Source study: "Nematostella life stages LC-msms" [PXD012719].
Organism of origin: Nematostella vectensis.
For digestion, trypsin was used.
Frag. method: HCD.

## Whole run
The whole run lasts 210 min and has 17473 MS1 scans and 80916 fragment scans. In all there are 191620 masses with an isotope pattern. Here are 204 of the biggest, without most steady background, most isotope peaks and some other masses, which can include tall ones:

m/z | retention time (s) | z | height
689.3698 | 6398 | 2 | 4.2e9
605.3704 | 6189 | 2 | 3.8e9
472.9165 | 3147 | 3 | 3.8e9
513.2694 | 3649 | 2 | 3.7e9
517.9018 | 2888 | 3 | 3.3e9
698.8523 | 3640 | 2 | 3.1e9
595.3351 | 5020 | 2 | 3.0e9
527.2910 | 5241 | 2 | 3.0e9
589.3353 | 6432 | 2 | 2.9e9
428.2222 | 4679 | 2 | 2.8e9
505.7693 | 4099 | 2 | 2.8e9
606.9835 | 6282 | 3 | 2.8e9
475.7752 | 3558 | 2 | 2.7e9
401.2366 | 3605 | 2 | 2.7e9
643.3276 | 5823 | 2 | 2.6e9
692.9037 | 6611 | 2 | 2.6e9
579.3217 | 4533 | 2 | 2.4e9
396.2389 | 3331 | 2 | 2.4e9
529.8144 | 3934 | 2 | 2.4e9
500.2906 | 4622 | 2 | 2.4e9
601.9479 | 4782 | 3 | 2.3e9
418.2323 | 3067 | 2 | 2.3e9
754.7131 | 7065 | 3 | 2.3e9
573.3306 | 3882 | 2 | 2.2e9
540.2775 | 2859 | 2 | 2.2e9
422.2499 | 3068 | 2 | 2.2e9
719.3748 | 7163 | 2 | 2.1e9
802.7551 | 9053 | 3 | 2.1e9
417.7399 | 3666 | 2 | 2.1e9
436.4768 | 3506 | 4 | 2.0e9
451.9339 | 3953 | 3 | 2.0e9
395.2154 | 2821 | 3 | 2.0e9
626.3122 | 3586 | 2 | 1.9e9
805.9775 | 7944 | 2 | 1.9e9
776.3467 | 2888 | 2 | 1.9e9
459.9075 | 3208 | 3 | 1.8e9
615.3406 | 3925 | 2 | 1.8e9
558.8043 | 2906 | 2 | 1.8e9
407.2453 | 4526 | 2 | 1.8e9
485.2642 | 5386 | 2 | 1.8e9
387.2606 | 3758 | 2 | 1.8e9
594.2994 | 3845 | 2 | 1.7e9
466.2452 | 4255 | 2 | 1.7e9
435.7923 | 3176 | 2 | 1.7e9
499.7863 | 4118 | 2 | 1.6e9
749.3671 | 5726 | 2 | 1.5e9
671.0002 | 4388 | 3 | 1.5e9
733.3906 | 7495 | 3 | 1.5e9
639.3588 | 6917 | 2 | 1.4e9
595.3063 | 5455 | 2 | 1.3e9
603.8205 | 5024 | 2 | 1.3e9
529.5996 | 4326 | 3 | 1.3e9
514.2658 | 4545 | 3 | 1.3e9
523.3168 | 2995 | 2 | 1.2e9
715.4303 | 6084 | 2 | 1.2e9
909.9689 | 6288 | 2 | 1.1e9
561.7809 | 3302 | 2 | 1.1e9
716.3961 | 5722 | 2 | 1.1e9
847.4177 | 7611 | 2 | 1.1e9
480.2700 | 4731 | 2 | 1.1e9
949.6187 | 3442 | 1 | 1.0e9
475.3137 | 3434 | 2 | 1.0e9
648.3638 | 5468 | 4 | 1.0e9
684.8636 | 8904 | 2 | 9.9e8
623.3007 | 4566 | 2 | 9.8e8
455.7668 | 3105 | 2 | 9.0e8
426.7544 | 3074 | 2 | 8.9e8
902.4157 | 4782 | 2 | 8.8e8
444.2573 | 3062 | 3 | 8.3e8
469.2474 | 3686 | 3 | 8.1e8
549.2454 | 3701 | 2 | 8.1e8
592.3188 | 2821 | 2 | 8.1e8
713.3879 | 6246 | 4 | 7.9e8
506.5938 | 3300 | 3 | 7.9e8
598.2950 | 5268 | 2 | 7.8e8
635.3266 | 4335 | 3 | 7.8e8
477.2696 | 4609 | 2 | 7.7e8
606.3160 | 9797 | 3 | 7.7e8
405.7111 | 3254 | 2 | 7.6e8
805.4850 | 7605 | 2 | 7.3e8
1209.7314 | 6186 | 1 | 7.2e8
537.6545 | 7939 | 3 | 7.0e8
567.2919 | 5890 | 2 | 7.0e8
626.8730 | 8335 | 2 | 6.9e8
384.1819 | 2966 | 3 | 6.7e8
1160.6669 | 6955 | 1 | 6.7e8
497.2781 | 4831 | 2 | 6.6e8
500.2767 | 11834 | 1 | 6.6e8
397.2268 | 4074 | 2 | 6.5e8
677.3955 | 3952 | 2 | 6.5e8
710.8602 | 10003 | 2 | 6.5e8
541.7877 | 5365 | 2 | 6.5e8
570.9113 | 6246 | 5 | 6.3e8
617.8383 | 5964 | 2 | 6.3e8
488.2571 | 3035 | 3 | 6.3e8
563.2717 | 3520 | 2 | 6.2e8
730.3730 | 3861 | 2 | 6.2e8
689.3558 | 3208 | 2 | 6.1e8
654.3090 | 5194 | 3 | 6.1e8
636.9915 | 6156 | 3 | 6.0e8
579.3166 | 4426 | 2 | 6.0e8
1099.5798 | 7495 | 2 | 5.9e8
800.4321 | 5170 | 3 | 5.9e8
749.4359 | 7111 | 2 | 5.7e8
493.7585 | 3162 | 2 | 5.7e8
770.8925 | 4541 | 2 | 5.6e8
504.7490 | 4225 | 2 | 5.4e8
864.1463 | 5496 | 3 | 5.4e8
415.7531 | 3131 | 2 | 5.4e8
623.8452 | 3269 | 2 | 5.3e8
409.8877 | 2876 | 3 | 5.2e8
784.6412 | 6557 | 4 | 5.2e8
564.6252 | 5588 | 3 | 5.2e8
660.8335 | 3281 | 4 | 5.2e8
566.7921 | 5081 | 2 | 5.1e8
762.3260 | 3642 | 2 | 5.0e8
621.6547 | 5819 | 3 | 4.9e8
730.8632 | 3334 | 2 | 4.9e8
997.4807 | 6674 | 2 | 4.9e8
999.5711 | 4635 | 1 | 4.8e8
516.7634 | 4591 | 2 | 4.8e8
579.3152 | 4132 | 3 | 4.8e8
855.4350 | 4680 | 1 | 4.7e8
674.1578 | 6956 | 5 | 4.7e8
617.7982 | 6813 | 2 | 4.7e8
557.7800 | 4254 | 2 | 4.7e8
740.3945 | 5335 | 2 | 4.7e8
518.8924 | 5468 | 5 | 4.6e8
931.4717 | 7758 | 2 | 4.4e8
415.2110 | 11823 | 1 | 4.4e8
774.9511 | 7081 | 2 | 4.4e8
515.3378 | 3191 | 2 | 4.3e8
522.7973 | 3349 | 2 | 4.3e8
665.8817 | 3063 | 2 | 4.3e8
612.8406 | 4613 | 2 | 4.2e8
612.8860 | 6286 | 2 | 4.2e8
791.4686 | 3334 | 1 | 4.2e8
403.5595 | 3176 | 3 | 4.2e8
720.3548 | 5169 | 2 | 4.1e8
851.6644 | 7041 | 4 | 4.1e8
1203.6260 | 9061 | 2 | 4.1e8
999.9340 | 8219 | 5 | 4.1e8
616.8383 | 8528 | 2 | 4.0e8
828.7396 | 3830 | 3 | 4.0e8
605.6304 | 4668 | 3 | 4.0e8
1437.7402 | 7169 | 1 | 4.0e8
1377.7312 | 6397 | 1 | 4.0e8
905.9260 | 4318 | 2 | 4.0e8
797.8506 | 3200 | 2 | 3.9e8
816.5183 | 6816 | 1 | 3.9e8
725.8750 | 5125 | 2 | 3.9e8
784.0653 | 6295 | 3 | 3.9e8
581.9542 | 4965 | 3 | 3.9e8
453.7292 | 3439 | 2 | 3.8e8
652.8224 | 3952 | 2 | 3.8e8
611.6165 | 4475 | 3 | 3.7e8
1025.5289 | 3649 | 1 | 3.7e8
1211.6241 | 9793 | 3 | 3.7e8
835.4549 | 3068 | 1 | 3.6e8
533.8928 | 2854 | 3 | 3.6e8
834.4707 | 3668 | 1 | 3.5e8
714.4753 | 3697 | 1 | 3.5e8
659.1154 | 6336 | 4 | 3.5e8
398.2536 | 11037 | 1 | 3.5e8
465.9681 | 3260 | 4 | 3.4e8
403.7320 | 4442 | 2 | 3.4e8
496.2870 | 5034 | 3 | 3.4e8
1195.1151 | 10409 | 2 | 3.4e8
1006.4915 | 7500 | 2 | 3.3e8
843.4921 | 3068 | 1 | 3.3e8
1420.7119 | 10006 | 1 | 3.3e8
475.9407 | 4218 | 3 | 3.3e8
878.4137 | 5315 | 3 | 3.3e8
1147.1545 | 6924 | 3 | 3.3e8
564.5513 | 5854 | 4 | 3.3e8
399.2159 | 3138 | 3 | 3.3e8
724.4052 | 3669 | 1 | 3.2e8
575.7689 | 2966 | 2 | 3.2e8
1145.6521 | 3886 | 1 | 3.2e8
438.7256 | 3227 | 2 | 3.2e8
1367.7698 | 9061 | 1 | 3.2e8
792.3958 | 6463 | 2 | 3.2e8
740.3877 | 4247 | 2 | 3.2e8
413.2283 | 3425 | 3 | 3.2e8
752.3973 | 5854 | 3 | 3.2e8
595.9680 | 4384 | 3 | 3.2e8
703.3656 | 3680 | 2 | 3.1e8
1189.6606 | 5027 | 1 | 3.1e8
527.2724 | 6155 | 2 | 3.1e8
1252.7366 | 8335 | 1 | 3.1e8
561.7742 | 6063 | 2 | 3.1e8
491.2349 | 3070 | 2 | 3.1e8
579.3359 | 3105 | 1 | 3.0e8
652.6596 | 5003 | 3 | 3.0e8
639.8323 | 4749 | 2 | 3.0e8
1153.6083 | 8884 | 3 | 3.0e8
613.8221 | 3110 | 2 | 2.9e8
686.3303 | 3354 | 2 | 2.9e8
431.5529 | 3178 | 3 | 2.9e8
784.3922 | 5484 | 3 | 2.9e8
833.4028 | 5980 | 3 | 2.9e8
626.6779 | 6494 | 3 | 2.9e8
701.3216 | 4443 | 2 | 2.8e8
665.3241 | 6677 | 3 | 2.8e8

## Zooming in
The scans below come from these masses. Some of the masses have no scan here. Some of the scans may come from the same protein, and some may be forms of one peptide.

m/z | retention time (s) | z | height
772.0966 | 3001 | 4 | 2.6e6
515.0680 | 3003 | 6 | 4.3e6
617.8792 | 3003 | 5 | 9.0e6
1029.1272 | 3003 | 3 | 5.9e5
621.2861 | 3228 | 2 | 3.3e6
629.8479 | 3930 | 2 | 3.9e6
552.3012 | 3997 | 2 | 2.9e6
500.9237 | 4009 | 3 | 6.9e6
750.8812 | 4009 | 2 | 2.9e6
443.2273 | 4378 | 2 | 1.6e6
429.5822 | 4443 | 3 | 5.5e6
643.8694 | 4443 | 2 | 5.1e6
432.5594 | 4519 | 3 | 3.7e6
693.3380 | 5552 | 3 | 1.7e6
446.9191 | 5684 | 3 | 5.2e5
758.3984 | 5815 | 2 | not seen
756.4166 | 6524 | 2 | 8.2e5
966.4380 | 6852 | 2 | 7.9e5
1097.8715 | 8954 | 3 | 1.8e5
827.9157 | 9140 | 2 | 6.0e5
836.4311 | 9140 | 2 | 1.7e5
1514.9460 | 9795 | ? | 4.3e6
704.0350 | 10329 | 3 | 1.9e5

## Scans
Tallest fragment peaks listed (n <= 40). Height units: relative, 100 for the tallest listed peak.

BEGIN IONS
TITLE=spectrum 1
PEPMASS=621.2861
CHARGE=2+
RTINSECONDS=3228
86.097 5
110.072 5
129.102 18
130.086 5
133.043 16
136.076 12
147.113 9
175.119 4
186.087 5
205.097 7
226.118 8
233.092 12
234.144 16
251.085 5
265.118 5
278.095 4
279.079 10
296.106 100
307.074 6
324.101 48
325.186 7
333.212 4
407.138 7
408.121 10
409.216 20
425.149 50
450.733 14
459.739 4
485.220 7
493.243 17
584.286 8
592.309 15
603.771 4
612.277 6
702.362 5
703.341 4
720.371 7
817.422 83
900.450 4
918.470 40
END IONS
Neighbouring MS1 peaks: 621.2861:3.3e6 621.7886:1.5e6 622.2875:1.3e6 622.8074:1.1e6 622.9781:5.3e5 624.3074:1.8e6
Proposed peptides: {"C[+57.0215]YTPQVC[+57.0215]VSK": "near certain"}
Fragment assignments: 129.10 [y1-H2O], 130.09 [y1-NH3], 133.04 [a1], 136.08 [immonium Y], 147.11 [y1], 226.12 [internal PQ], 234.14 [y2], 265.12 [internal YT], 296.11 [a2], 324.10 [b2], 325.19 [internal PQV], 333.21 [y3], 407.14 [b3-H2O], 409.22 [y7++], 425.15 [b3], 450.73 [y8-H2O++], 459.74 [y8++], 485.22 [internal PQVC[+57.0215]], 493.24 [y4], 584.29 [internal PQVC[+57.0215]V], 592.31 [y5], 612.28 [precursor-H2O++], 702.36 [y6-H2O], 703.34 [y6-NH3], 720.37 [y6], 817.42 [y7], 918.47 [y8]

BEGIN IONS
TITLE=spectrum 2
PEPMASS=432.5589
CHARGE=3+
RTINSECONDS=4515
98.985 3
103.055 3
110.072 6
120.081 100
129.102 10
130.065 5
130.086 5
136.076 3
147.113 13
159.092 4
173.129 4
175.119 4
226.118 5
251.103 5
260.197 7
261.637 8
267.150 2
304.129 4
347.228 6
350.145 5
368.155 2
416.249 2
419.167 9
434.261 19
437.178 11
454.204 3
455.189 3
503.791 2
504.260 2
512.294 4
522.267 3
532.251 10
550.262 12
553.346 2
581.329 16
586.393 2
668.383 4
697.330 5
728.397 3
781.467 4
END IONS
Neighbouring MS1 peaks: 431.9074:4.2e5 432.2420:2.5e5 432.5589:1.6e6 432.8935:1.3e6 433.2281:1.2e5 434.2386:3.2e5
Proposed peptides: {"ETHSIFFSSLK": "near certain"}
Fragment assignments: 110.07 [immonium H], 120.08 [immonium F], 129.10 [y1-H2O], 130.09 [y1-NH3], 147.11 [y1], 260.20 [y2], 347.23 [y3], 350.15 [b3-H2O], 368.16 [b3], 416.25 [y4-H2O], 434.26 [y4], 437.18 [b4-H2O], 455.19 [b4], 550.26 [b5-H2O], 581.33 [y5], 697.33 [b6-H2O], 728.40 [y6]

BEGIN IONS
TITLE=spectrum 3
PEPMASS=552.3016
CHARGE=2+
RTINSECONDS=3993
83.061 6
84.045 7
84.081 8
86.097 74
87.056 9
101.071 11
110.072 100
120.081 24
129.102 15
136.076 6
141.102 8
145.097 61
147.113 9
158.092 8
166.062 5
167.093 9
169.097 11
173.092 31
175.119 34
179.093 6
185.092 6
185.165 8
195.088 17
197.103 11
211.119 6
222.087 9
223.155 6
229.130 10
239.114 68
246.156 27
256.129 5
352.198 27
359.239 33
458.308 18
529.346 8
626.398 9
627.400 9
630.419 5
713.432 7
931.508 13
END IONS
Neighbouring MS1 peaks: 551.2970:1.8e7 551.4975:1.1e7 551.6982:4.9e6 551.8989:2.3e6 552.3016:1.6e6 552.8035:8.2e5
Proposed peptides: {"TADDASLALVK": "very likely"}
Fragment assignments: 84.08 [immonium K-NH3], 86.10 [immonium L/I], 129.10 [y1-H2O], 145.10 [a2], 147.11 [y1], 173.09 [b2], 630.42 [y6], 931.51 [y9]
Probable second peptide in the scan: THIFTGNTDQHHIVSHVISPAVIAR (5+, m/z 550.90): 175.12 [y1], 239.11 [b2], 246.16 [y2], 352.20 [b3], 359.24 [y3], 458.31 [y4], 529.35 [y5], 626.40 [y6], 713.43 [y7]

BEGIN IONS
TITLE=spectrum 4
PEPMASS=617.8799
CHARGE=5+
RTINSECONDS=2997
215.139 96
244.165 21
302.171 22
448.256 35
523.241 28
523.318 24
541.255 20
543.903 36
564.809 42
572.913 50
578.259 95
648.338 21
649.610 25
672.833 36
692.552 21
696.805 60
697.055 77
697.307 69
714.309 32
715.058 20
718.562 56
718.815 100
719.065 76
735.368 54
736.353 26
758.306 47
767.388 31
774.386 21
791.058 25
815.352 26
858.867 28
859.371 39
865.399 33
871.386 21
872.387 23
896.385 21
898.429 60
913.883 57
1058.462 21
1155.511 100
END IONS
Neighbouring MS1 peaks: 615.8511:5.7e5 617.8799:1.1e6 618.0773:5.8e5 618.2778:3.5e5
Proposed peptides: {"TLSPGSHAEHGGKPYC[+57.0215]HNPC[+57.0215]YSAEFGPK": "very likely"}
Fragment assignments: 215.14 [b2], 244.17 [y2], 302.17 [b3], 448.26 [y4], 578.26 [y10++], 648.34 [y6], 735.37 [y7], 896.39 [y24+++], 898.43 [y8], 913.88 [y15++], 1058.46 [y9], 1155.51 [y10]

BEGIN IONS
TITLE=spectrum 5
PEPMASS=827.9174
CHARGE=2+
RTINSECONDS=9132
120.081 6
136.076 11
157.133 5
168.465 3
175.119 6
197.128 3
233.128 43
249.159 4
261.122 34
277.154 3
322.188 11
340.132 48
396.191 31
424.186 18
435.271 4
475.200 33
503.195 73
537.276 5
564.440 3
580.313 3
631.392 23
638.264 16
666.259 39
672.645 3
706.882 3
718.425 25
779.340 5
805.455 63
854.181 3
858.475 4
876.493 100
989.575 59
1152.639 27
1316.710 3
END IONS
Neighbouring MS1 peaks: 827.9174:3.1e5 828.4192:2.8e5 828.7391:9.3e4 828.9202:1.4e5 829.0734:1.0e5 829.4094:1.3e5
Proposed peptides: {"C[+39.9949]VPYYLASSPVLFR": "likely"}
Fragment assignments: 120.08 [immonium F], 136.08 [immonium Y], 175.12 [y1], 197.13 [internal VP], 233.13 [internal PY-CO], 249.16 [internal YL-CO], 261.12 [internal PY], 277.15 [internal YL], 322.19 [y2], 340.13 [b3], 424.19 [internal PYY], 435.27 [y3], 475.20 [a4], 503.20 [b4], 631.39 [y5], 638.26 [a5], 666.26 [b5], 706.88 [y12++], 718.43 [y6], 779.34 [b6], 805.46 [y7], 858.48 [y8-H2O], 876.49 [y8], 989.58 [y9], 1152.64 [y10]

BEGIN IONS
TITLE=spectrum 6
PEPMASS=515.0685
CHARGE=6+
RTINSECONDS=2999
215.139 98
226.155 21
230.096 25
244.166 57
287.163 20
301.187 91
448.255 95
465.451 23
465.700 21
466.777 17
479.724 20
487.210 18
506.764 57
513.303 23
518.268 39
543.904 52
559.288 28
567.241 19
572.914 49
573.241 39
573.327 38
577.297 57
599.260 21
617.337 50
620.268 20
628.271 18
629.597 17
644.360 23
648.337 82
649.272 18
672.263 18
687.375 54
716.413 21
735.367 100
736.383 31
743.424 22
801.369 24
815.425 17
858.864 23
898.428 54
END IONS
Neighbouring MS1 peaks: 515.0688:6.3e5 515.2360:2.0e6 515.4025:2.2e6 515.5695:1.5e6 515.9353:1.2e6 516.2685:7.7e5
Same neutral mass as scan 4, at another charge and at about the same time. Shared peaks include that scan's b2, y2, y4, y6, y7 and y8.
Proposed peptides: {"TLSPGSHAEHGGKPYC[+57.0215]HNPC[+57.0215]YSAEFGPK": "very likely"}
Fragment assignments: 215.14 [b2], 226.16 [y2-H2O], 244.17 [y2], 301.19 [y3], 448.26 [y4], 559.29 [y5-H2O], 577.30 [y5], 648.34 [y6], 735.37 [y7], 898.43 [y8]

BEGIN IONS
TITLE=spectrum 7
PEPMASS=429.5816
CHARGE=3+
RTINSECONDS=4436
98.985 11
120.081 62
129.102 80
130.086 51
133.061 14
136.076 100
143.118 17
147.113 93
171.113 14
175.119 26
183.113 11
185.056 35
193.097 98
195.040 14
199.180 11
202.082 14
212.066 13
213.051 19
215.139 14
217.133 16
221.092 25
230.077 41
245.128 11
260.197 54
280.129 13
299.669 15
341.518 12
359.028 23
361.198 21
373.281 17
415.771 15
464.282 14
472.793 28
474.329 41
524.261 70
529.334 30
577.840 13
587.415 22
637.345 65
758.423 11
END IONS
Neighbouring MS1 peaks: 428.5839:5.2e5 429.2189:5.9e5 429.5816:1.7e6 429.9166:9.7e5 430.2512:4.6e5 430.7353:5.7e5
Proposed peptides: {"DNLNDKLTLIK": "near certain"}
Fragment assignments: 129.10 [y1-H2O], 130.09 [y1-NH3], 147.11 [y1], 202.08 [a2], 212.07 [b2-H2O], 213.05 [b2-NH3], 230.08 [b2], 260.20 [y2], 373.28 [y3], 415.77 [y7++], 464.28 [y8-NH3++], 472.79 [y8++], 474.33 [y4], 529.33 [y9++], 577.84 [y10-NH3++], 587.42 [y5]

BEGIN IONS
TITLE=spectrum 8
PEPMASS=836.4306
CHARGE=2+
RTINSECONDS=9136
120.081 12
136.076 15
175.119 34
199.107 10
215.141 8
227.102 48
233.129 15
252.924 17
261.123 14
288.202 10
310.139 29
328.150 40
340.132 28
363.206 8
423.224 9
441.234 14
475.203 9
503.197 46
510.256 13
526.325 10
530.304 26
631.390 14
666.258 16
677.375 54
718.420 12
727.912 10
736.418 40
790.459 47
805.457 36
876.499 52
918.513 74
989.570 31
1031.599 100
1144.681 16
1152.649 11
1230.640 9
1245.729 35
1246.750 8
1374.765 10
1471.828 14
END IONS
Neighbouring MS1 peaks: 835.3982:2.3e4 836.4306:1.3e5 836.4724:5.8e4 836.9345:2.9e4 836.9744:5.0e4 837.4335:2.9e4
Proposed peptides: {"C[+57.0215]VPYYLASSPVLFR": "near certain"}
Fragment assignments: 120.08 [immonium F], 136.08 [immonium Y], 175.12 [y1], 631.39 [y5], 718.42 [y6], 805.46 [y7], 876.50 [y8], 989.57 [y9], 1152.65 [y10]

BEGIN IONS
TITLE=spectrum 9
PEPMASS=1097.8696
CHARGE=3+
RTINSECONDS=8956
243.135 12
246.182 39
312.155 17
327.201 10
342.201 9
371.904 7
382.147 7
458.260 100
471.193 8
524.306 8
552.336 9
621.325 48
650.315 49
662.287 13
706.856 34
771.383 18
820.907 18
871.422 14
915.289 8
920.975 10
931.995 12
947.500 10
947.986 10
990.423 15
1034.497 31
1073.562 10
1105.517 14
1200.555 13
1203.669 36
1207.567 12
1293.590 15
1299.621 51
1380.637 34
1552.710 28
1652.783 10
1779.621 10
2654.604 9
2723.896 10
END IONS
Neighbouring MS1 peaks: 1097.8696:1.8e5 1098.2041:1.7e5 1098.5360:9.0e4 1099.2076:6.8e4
Proposed peptides: {"GVGMTTDVDNPLVLEVVTASSTAYSYYPDVK": "very likely"}
Fragment assignments: 243.14 [internal LE], 246.18 [y2], 312.16 [internal PDV], 342.20 [internal VLE], 458.26 [y4], 552.34 [internal PLVLE], 621.33 [y5], 662.29 [b7], 871.42 [y7], 990.42 [b10], 1034.50 [y8], 1105.52 [y9], 1200.56 [b12], 1293.59 [y11], 1299.62 [b13], 1380.64 [y12], 1552.71 [y14]

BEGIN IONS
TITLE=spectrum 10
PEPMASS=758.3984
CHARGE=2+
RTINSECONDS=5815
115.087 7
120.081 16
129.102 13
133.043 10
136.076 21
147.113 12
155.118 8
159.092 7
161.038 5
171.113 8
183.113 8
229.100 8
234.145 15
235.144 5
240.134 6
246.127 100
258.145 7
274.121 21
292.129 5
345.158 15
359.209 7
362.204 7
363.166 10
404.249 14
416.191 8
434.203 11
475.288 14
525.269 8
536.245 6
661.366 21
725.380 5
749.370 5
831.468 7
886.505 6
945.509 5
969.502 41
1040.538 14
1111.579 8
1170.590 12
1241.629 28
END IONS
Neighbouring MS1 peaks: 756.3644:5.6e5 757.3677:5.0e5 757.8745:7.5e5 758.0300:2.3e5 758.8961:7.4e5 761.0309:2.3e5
Proposed peptides: {"IGSFAAPFTVYSQK": "near certain"}
Fragment assignments: 120.08 [immonium F], 129.10 [y1-H2O], 136.08 [immonium Y], 147.11 [y1], 171.11 [b2], 240.13 [b3-H2O], 258.15 [b3], 274.12 [internal GSF-H2O], 292.13 [internal GSF], 362.20 [y3], 363.17 [internal GSFA], 525.27 [y4], 725.38 [y6], 969.50 [y8], 1040.54 [y9], 1111.58 [y10], 1241.63 [b12]

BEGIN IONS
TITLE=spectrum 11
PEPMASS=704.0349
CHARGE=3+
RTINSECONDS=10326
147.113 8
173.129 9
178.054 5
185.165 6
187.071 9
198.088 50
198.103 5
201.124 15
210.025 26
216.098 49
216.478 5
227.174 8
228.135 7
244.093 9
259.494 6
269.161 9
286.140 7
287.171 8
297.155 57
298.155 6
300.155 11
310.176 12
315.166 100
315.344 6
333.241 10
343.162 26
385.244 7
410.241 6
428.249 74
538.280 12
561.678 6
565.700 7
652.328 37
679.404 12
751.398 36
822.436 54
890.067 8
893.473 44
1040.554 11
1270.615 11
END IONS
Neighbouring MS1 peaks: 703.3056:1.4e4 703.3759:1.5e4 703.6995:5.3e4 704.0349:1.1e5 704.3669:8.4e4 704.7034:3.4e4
Proposed peptides: unknown

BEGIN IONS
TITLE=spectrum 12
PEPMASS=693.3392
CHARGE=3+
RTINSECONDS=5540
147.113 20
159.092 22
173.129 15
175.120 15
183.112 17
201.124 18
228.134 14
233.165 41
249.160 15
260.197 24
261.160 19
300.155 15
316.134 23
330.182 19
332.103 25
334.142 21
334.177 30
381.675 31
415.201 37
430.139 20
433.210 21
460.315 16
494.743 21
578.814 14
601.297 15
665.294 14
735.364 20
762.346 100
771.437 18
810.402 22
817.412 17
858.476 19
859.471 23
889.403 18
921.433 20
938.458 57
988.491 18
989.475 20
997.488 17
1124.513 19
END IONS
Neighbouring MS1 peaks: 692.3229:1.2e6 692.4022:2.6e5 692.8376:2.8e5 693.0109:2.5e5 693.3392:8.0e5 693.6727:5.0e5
Proposed peptides: {"C[+57.0215]GNIASILAFSDADNREPK": "toss-up"}
Fragment assignments: 147.11 [y1], 332.10 [b3], 817.41 [y15++]

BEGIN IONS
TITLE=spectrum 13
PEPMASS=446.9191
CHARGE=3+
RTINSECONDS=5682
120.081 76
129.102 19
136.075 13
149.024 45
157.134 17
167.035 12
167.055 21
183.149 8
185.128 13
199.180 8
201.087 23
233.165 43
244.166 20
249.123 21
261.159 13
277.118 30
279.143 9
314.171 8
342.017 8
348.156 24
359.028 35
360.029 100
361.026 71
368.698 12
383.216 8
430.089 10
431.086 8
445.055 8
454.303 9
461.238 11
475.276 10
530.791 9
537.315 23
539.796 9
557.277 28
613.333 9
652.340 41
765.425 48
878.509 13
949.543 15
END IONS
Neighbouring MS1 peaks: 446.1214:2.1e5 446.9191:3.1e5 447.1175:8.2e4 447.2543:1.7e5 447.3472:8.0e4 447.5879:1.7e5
Proposed peptides: {"IFEAILDAYRK": "near certain"}
Fragment assignments: 120.08 [immonium F], 129.10 [y1-H2O], 136.08 [immonium Y], 233.17 [a2], 261.16 [b2], 314.17 [internal EAI], 348.16 [internal FEA], 383.22 [y6++], 461.24 [b4], 475.28 [y8++], 530.79 [y9-H2O++], 537.32 [y4], 539.80 [y9++], 613.33 [y10++], 652.34 [y5], 765.43 [y6], 878.51 [y7], 949.54 [y8]

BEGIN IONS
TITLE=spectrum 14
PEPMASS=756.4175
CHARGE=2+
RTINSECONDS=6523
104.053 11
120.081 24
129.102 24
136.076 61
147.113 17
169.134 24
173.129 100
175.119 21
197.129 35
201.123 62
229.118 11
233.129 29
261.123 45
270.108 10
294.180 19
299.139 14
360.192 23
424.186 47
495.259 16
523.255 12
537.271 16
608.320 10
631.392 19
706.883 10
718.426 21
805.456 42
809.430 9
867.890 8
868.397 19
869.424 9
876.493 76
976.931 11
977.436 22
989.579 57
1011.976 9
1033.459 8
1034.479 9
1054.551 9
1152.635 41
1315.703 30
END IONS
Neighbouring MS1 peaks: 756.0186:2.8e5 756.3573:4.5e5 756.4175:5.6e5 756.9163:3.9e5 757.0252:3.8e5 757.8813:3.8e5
Compared with scan 8, this peptide measures about 160.03 Da lighter. Shared peaks include that scan's y1, y5, y6, y7, y8, y9 and y10.
Proposed peptides: {"VPYYLASSPVLFR": "near certain"}
Fragment assignments: 120.08 [immonium F], 136.08 [immonium Y], 169.13 [a2], 175.12 [y1], 197.13 [b2], 233.13 [internal PY-CO], 261.12 [internal PY], 360.19 [b3], 424.19 [internal PYY], 495.26 [a4], 523.26 [b4], 537.27 [internal PYYL], 631.39 [y5], 706.88 [y12++], 718.43 [y6], 805.46 [y7], 876.49 [y8], 989.58 [y9], 1152.64 [y10], 1315.70 [y11]

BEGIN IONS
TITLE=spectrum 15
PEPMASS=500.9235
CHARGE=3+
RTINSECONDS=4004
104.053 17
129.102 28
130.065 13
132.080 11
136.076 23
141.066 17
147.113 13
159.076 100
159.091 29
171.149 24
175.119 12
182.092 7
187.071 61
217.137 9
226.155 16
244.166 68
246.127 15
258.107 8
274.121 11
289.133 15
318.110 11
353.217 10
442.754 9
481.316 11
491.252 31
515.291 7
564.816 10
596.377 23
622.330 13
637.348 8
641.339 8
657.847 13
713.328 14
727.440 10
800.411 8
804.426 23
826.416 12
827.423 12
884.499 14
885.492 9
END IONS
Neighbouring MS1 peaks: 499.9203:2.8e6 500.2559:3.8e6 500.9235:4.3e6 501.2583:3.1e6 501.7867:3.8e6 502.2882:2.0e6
Proposed peptides: {"DAADMIC[+57.0215]KPGVVPK": "near certain"}
Fragment assignments: 104.05 [immonium M], 129.10 [y1-H2O], 147.11 [y1], 159.08 [a2], 187.07 [b2], 226.16 [y2-H2O], 244.17 [y2], 246.13 [internal IC[+57.0215]-CO], 258.11 [b3], 274.12 [internal IC[+57.0215]], 289.13 [internal C[+57.0215]K], 318.11 [internal ADM], 353.22 [internal PGVV], 442.75 [y8++], 564.82 [y10++], 596.38 [y6], 622.33 [y11++], 657.85 [y12++], 884.50 [y8]

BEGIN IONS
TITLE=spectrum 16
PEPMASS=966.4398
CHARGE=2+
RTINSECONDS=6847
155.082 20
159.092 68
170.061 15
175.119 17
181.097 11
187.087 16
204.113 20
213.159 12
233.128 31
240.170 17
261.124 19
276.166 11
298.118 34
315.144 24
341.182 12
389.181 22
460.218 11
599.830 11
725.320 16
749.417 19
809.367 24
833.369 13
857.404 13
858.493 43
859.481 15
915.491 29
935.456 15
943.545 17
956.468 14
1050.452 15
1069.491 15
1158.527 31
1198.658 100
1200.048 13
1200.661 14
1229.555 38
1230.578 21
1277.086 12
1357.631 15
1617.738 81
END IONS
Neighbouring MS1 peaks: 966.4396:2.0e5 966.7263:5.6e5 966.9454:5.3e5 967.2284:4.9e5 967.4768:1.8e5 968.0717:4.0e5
Proposed peptides: {"WQPYQASDVQMEFFR": "near certain"}
Fragment assignments: 159.09 [immonium W], 175.12 [y1], 298.12 [b2-NH3], 315.14 [b2], 389.18 [internal QPY], 460.22 [internal PYQA], 809.37 [y13++], 857.40 [y6], 956.47 [y7], 1158.53 [y9], 1229.56 [y10], 1357.63 [y11], 1617.74 [y13]

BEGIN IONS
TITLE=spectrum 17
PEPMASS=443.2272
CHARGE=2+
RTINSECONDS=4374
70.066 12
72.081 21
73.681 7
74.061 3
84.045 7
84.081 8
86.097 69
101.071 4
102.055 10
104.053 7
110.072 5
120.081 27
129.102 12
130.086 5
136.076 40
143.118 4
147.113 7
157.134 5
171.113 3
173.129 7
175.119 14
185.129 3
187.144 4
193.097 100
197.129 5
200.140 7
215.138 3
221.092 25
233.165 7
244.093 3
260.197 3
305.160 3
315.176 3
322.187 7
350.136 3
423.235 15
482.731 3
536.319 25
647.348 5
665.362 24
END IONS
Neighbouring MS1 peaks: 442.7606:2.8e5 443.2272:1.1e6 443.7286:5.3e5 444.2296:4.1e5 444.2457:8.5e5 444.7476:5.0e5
Proposed peptides: {"GYELTFR": "near certain"}
Fragment assignments: 74.06 [immonium T], 84.05 [immonium E-H2O], 86.10 [immonium L/I], 102.06 [immonium E], 120.08 [immonium F], 136.08 [immonium Y], 175.12 [y1], 187.14 [internal LT-CO], 193.10 [a2], 197.13 [internal LT-H2O], 215.14 [internal LT], 221.09 [b2], 305.16 [y2-NH3], 322.19 [y2], 350.14 [b3], 423.24 [y3], 536.32 [y4], 647.35 [y5-H2O], 665.36 [y5]

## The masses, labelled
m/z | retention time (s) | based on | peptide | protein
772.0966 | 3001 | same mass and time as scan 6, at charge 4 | TLSPGSHAEHGGKPYC[+57.0215]HNPC[+57.0215]YSAEFGPK | LIM zinc-binding domain-containing protein (A7SUJ7)
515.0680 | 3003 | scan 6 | TLSPGSHAEHGGKPYC[+57.0215]HNPC[+57.0215]YSAEFGPK | LIM zinc-binding domain-containing protein (A7SUJ7)
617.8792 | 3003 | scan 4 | TLSPGSHAEHGGKPYC[+57.0215]HNPC[+57.0215]YSAEFGPK | LIM zinc-binding domain-containing protein (A7SUJ7)
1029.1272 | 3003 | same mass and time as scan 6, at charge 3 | TLSPGSHAEHGGKPYC[+57.0215]HNPC[+57.0215]YSAEFGPK | LIM zinc-binding domain-containing protein (A7SUJ7)
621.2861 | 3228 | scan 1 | C[+57.0215]YTPQVC[+57.0215]VSK | Choline transporter-like protein (A7RWE1)
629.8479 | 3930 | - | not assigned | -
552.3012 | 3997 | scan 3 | TADDASLALVK | Dolichyl-diphosphooligosaccharide--protein glycosyltransferase 48 kDa subunit (A7S5W3)
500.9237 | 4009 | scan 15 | DAADMIC[+57.0215]KPGVVPK | Choline transporter-like protein (A7RWE1)
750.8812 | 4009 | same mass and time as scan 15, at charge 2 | DAADMIC[+57.0215]KPGVVPK | Choline transporter-like protein (A7RWE1)
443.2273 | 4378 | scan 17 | GYELTFR | Dolichyl-diphosphooligosaccharide--protein glycosyltransferase 48 kDa subunit (A7S5W3)
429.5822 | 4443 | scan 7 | DNLNDKLTLIK | Choline transporter-like protein (A7RWE1)
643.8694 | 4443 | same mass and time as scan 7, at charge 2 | DNLNDKLTLIK | Choline transporter-like protein (A7RWE1)
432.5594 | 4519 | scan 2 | ETHSIFFSSLK | Dolichyl-diphosphooligosaccharide--protein glycosyltransferase 48 kDa subunit (A7S5W3)
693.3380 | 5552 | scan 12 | C[+57.0215]GNIASILAFSDADNREPK (uncertain) | Serine/threonine-protein phosphatase (A7T1L8), if the peptide is right
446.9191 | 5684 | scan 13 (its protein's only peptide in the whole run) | IFEAILDAYRK | non-specific serine/threonine protein kinase (A7STD0) (rests on one peptide)
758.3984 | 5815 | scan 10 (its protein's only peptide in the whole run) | IGSFAAPFTVYSQK | Major facilitator superfamily (MFS) profile domain-containing protein (A7T865) (rests on one peptide)
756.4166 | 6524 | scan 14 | VPYYLASSPVLFR | Choline transporter-like protein (A7RWE1)
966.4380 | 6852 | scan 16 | WQPYQASDVQMEFFR | Dolichyl-diphosphooligosaccharide--protein glycosyltransferase 48 kDa subunit (A7S5W3)
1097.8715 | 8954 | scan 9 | GVGMTTDVDNPLVLEVVTASSTAYSYYPDVK | Dolichyl-diphosphooligosaccharide--protein glycosyltransferase 48 kDa subunit (A7S5W3)
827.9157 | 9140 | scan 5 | C[+39.9949]VPYYLASSPVLFR (uncertain) | Choline transporter-like protein (A7RWE1), if the peptide is right
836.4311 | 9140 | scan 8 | C[+57.0215]VPYYLASSPVLFR | Choline transporter-like protein (A7RWE1)
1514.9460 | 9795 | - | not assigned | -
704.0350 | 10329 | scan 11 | not assigned | -

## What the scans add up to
- Scans 1, 7, 8, 14 and 15: 5 peptides of Choline transporter-like protein (NEMVEDRAFT_v1g241158, A7RWE1). These scans cover residues 102-111, 123-147 and 151-164 of its 651 residues. Scan 5 may belong here too.
- Scans 2, 3, 9, 16 and 17: 5 peptides of Dolichyl-diphosphooligosaccharide--protein glycosyltransferase 48 kDa subunit (NEMVEDRAFT_v1g186036, A7S5W3). These scans cover residues 41-51, 54-71, 182-212 and 328-342 of its 442 residues.